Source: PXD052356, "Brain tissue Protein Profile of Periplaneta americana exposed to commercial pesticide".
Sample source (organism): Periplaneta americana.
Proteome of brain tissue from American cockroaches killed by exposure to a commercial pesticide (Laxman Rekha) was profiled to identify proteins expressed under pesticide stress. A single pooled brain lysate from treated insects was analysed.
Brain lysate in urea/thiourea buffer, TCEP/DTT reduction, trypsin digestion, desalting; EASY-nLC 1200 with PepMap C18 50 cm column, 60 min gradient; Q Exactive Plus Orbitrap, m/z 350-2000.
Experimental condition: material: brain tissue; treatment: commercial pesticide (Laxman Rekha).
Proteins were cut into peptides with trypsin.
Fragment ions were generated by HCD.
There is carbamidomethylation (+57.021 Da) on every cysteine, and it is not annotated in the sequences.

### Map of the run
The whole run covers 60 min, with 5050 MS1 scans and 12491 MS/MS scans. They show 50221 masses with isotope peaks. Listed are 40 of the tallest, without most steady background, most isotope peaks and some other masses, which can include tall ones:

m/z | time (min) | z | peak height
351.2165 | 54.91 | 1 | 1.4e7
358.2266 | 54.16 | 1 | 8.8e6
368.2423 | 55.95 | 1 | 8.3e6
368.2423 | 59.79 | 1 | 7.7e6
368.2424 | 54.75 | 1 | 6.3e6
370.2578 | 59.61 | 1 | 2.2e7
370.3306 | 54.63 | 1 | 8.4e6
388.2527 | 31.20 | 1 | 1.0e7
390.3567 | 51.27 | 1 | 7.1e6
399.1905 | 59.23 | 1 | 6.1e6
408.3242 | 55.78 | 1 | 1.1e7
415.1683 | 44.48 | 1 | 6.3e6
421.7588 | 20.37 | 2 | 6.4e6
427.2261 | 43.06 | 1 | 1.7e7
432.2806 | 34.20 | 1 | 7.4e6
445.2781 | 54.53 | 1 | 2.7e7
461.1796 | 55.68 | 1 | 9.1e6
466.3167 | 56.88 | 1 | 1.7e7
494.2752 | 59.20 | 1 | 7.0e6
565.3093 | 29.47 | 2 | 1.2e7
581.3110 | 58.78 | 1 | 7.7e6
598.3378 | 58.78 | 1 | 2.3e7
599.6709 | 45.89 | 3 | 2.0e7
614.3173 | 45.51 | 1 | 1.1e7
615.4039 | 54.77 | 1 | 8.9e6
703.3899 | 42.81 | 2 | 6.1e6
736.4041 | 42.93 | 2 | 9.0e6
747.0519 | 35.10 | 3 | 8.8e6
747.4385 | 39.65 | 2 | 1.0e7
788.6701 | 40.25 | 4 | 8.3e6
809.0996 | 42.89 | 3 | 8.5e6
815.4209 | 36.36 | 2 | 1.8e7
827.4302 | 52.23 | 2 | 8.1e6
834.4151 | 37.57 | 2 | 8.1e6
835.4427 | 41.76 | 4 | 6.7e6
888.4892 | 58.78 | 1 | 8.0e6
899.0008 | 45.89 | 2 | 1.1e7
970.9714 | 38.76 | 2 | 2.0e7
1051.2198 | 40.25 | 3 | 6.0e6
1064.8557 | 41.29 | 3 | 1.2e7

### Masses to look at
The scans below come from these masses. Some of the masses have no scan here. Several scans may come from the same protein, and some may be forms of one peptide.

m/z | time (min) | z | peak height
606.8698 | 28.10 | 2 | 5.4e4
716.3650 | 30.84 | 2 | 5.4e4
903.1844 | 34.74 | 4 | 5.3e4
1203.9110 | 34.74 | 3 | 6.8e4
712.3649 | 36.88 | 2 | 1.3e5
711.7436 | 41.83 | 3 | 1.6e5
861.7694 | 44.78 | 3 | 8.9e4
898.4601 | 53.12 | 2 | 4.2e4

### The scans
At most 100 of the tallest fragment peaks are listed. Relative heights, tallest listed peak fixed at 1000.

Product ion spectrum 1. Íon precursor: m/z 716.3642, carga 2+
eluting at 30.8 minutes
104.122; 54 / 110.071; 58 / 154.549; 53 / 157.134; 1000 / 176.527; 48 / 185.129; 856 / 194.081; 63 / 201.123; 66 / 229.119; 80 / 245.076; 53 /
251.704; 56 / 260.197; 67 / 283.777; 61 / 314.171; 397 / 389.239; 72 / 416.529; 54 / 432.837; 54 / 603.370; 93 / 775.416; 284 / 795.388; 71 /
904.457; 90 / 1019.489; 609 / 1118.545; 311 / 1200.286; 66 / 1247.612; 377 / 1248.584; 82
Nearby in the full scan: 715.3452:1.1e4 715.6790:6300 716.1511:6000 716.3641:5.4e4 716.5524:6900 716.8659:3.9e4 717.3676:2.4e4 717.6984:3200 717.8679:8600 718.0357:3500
Matched peaks:
a2 157.134
b2 185.129
int. EV-CO 201.123
int. EV 229.119
int. DE 245.076
y2 260.197
b3 314.171
y3 389.239
y5 603.370
y7 775.416
y8 904.457
y9 1019.489
y10 1118.545
y11 1247.612
Peptide call: AIEVDEGDTLEIK
Confidence: high, 99%
Other possibilities: none found
Protein: Ig-like domain-containing protein (ANN_14808, A0ABQ8SZG3)

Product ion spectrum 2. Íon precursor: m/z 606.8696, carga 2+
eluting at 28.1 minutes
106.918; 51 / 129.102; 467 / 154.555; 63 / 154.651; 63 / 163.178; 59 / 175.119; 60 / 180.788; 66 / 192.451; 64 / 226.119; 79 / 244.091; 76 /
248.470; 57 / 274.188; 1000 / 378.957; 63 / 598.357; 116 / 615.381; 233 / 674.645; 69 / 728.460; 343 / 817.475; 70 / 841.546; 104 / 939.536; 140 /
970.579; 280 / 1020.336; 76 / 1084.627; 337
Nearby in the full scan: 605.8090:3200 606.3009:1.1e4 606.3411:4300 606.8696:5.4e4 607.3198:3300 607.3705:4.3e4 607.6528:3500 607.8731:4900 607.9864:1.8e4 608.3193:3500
Matched peaks:
y1 175.119
b2-NH3 226.119
int. NE 244.091
y2 274.188
b5 598.357
y5 615.381
y6 728.460
y7 841.546
b8 939.536
y8 970.579
y9 1084.627
Peptide call: KNEIILIDVR
Confidence: high, 99%
Other possibilities: none found
Protein: Rhodanese domain-containing protein (ANN_15759, A0ABQ8SHZ9)

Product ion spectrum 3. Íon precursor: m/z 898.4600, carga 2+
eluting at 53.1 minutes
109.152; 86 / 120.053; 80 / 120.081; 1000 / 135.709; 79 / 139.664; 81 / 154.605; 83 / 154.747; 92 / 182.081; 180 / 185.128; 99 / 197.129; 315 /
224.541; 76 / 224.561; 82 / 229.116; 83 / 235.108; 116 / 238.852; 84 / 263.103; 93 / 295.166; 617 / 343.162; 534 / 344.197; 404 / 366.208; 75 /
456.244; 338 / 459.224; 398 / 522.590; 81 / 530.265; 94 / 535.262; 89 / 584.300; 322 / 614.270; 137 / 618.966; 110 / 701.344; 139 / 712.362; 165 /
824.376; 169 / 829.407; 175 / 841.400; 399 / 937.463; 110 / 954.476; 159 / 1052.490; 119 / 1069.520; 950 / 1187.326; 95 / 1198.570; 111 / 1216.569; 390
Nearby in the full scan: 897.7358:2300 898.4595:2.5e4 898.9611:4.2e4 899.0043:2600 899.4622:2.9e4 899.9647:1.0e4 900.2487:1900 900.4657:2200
Matched peaks: no ion series assigned
Peptide call: none found

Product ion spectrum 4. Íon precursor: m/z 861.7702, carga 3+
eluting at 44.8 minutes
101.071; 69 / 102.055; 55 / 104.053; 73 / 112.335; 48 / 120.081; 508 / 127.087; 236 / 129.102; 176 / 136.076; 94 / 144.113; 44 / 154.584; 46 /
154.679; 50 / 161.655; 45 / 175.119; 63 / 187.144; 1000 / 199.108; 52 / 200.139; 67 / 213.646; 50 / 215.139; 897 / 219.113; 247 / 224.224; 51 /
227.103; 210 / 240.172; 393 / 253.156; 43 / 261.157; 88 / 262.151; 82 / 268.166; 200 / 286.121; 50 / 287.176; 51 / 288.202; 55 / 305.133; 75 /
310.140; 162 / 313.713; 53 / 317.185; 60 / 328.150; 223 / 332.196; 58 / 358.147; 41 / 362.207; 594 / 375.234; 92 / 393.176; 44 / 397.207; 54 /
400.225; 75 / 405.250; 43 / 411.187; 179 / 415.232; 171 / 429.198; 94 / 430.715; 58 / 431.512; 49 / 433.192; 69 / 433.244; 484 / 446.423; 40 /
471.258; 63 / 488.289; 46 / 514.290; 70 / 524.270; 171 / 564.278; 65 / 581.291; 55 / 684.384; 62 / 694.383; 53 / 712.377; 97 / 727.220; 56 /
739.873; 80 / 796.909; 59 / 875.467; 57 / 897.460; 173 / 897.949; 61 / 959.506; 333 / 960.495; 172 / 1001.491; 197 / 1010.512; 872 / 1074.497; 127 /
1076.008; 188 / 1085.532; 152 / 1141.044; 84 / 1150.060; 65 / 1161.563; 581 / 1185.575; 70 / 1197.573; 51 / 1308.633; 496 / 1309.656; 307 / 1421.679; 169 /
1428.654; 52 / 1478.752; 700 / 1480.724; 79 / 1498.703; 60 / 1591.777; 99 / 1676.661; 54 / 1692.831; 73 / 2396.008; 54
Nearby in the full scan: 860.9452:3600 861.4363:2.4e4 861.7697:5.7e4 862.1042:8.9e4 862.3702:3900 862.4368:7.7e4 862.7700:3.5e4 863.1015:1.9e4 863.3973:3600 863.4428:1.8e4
Matched peaks:
imm. E 102.055
imm. M 104.053
imm. F 120.081
y1 175.119
a2 187.144
int. PE-CO 199.108
b2 215.139
int. FA 219.113
int. PE 227.103
y2 262.151
int. PET-H2O 310.140
int. PET 328.150
int. LFA 332.196
b3 362.207
y3 375.234
a4 405.250
b4-H2O 415.232
int. PETT 429.198
b4 433.244
b5 564.278
y11++ 581.291
y14++ 739.873
y17++ 897.460
y9 959.506
y19++ 1010.512
y11 1161.563
y12 1308.633
Peptide call: TLFAMPETTIGLFSDVGGSHFLSR
Confidence: high, 99%
Other possibilities: none found
Protein: 3-hydroxyisobutyryl-CoA hydrolase, mitochondrial (ANN_06629, A0ABQ8TFX8)

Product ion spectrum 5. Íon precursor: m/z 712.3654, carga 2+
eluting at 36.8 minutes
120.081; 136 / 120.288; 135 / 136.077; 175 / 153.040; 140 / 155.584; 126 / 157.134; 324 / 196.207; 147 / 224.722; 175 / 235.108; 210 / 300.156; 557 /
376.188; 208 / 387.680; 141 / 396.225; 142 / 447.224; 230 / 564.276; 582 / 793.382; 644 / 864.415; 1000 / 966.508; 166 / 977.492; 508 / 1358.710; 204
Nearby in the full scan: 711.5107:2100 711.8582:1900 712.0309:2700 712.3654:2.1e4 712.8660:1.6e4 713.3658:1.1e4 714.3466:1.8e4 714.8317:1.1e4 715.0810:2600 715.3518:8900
Matched peaks:
imm. F 120.081
imm. Y 136.077
a2 157.134
b3 300.156
int. LDF 376.188
b4 447.224
y4 564.276
y6 793.382
y7 864.415
y8 977.492
Peptide call: ALDFLATQPEYR
Confidence: fairly high, 90%
Other possibilities: none found
Protein: Uncharacterized protein (ANN_00956, A0ABQ8TVG1)

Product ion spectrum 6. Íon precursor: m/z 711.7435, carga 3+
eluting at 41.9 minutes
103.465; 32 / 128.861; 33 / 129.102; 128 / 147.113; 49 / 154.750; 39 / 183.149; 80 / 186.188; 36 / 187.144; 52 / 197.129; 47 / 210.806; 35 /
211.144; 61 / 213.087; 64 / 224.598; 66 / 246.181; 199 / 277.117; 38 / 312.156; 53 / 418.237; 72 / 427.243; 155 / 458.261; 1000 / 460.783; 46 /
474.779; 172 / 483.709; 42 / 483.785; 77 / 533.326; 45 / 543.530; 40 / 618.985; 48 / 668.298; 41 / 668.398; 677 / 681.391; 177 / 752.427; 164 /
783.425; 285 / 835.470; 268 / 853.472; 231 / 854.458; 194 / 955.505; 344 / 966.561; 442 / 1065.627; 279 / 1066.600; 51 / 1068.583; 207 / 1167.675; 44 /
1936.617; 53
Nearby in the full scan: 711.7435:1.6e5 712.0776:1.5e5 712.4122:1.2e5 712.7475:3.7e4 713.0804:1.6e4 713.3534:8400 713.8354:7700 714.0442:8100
Matched peaks:
y1-H2O 129.102
y1 147.113
int. PL-CO 183.149
int. PL 211.144
int. DP 213.087
y2 246.181
int. PDV 312.156
b8-H2O++ 418.237
b8++ 427.243
y4 458.261
b9-H2O++ 474.779
b9++ 483.785
b10++ 533.326
y6 668.398
b6 681.391
b7 752.427
y7 783.425
b8-H2O 835.470
b8 853.472
y8 854.458
y9 955.505
b9 966.561
b10 1065.627
y10 1068.583
y11 1167.675
Peptide call: KNEPLVATLVLTADPIPDVK
Confidence: high, 99%
Other possibilities: none found
Protein: Ig-like domain-containing protein (ANN_14808, A0ABQ8SZG3)

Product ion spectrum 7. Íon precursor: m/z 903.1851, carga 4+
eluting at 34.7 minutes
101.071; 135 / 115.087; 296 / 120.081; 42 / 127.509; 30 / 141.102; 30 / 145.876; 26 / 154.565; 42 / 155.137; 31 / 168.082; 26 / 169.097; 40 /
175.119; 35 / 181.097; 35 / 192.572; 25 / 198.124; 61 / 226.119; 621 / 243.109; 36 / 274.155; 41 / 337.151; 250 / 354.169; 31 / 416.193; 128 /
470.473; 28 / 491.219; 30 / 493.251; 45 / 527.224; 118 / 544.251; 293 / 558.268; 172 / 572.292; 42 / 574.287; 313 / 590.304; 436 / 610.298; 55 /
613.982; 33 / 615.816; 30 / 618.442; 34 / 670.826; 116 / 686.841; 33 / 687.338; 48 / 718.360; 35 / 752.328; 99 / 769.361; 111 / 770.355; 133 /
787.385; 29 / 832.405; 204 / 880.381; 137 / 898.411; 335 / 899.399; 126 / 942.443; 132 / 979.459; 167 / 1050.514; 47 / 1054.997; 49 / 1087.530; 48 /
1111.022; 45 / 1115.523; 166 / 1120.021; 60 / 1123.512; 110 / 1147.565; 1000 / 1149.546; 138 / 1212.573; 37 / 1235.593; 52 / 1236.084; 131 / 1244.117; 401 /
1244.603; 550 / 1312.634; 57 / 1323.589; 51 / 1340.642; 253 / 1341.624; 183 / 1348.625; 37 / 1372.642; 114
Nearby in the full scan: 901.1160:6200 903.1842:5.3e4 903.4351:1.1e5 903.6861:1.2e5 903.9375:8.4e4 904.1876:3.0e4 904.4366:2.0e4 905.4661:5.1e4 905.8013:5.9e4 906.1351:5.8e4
Matched peaks:
imm. Q 101.071
imm. F 120.081
int. PA-CO 141.102
int. PA 169.097
y1 175.119
int. PQ-CO 198.124
int. PQ 226.119
int. NQ 243.109
b3-H2O 337.151
int. PGFN 416.193
b5-H2O 491.219
y4 493.251
int. PGFNQ 544.251
int. PAFNQ 558.268
int. PGFNR 572.292
y10++ 574.287
y5 590.304
y12++ 686.841
y12++ 13C 687.338
y6 718.360
b7-H2O 752.328
b7 770.355
y7 832.405
b8-H2O 880.381
b8 898.411
y8 979.459
y9 1050.514
b20-NH3++ 1111.022
b10 1123.512
y10 1147.565
y22-NH3++ 1235.593
y22-NH3++ 13C 1236.084
y22++ 1244.117
Peptide call: EPQPGFNQPQPGFNRPGFNQPQPAFNQPGFNR
Confidence: fairly high, 90%
Other possibilities: none found
Protein: Uncharacterized protein (ANN_00956, A0ABQ8TVG1)

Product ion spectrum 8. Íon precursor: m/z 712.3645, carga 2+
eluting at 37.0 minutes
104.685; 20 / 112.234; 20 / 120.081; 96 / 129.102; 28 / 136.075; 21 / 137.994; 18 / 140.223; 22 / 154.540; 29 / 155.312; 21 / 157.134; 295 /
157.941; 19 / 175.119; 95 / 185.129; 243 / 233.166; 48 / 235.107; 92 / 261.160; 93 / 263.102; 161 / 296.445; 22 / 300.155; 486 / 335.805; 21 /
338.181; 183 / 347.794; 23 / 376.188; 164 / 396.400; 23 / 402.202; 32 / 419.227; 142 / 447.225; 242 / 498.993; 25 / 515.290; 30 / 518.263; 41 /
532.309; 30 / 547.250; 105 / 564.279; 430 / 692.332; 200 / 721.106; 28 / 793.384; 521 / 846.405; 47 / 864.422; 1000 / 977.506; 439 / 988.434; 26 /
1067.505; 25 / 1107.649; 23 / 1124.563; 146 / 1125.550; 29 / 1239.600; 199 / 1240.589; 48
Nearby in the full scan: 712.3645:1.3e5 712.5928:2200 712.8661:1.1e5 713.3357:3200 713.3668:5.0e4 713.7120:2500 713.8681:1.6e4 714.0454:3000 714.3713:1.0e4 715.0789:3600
Same precursor as scan 5 and at about the same time. Recurring here: scan 5's b3, b4, y4, y6, y7 and y8.
Matched peaks:
imm. F 120.081
imm. Y 136.075
a2 157.134
y1 175.119
b2 185.129
int. FL-CO 233.166
int. DF-CO 235.107
int. FL 261.160
int. DF 263.102
b3 300.155
y2 338.181
int. LDF 376.188
a4 419.227
b4 447.225
y4-NH3 547.250
y4 564.279
y5 692.332
y6 793.384
y7-H2O 846.405
y7 864.422
y8 977.506
y10 1239.600
Peptide call: ALDFLATQPEYR
Confidence: high, 99%
Other possibilities: none found
Protein: Uncharacterized protein (ANN_00956, A0ABQ8TVG1)

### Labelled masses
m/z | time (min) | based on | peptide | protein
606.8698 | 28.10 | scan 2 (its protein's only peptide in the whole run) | KNEIILIDVR | Rhodanese domain-containing protein (A0ABQ8SHZ9) (rests on one peptide)
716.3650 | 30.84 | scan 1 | AIEVDEGDTLEIK | Ig-like domain-containing protein (A0ABQ8SZG3)
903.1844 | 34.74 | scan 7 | EPQPGFNQPQPGFNRPGFNQPQPAFNQPGFNR | Uncharacterized protein (A0ABQ8TVG1)
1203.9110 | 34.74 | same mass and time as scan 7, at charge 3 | EPQPGFNQPQPGFNRPGFNQPQPAFNQPGFNR | Uncharacterized protein (A0ABQ8TVG1)
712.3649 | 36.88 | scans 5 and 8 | ALDFLATQPEYR | Uncharacterized protein (A0ABQ8TVG1)
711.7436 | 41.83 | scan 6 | KNEPLVATLVLTADPIPDVK | Ig-like domain-containing protein (A0ABQ8SZG3)
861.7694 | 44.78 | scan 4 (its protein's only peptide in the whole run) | TLFAMPETTIGLFSDVGGSHFLSR | 3-hydroxyisobutyryl-CoA hydrolase, mitochondrial (A0ABQ8TFX8) (rests on one peptide)
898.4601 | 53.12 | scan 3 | unknown | -

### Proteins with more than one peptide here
- Scans 1 and 6: 2 peptides of Ig-like domain-containing protein (ANN_14808, A0ABQ8SZG3). These scans cover residues 471-490 and 761-773 of its 987 residues.
- Scans 5, 7 and 8: 2 peptides of Uncharacterized protein (ANN_00956, A0ABQ8TVG1). These scans cover residues 147-190 of its 227 residues.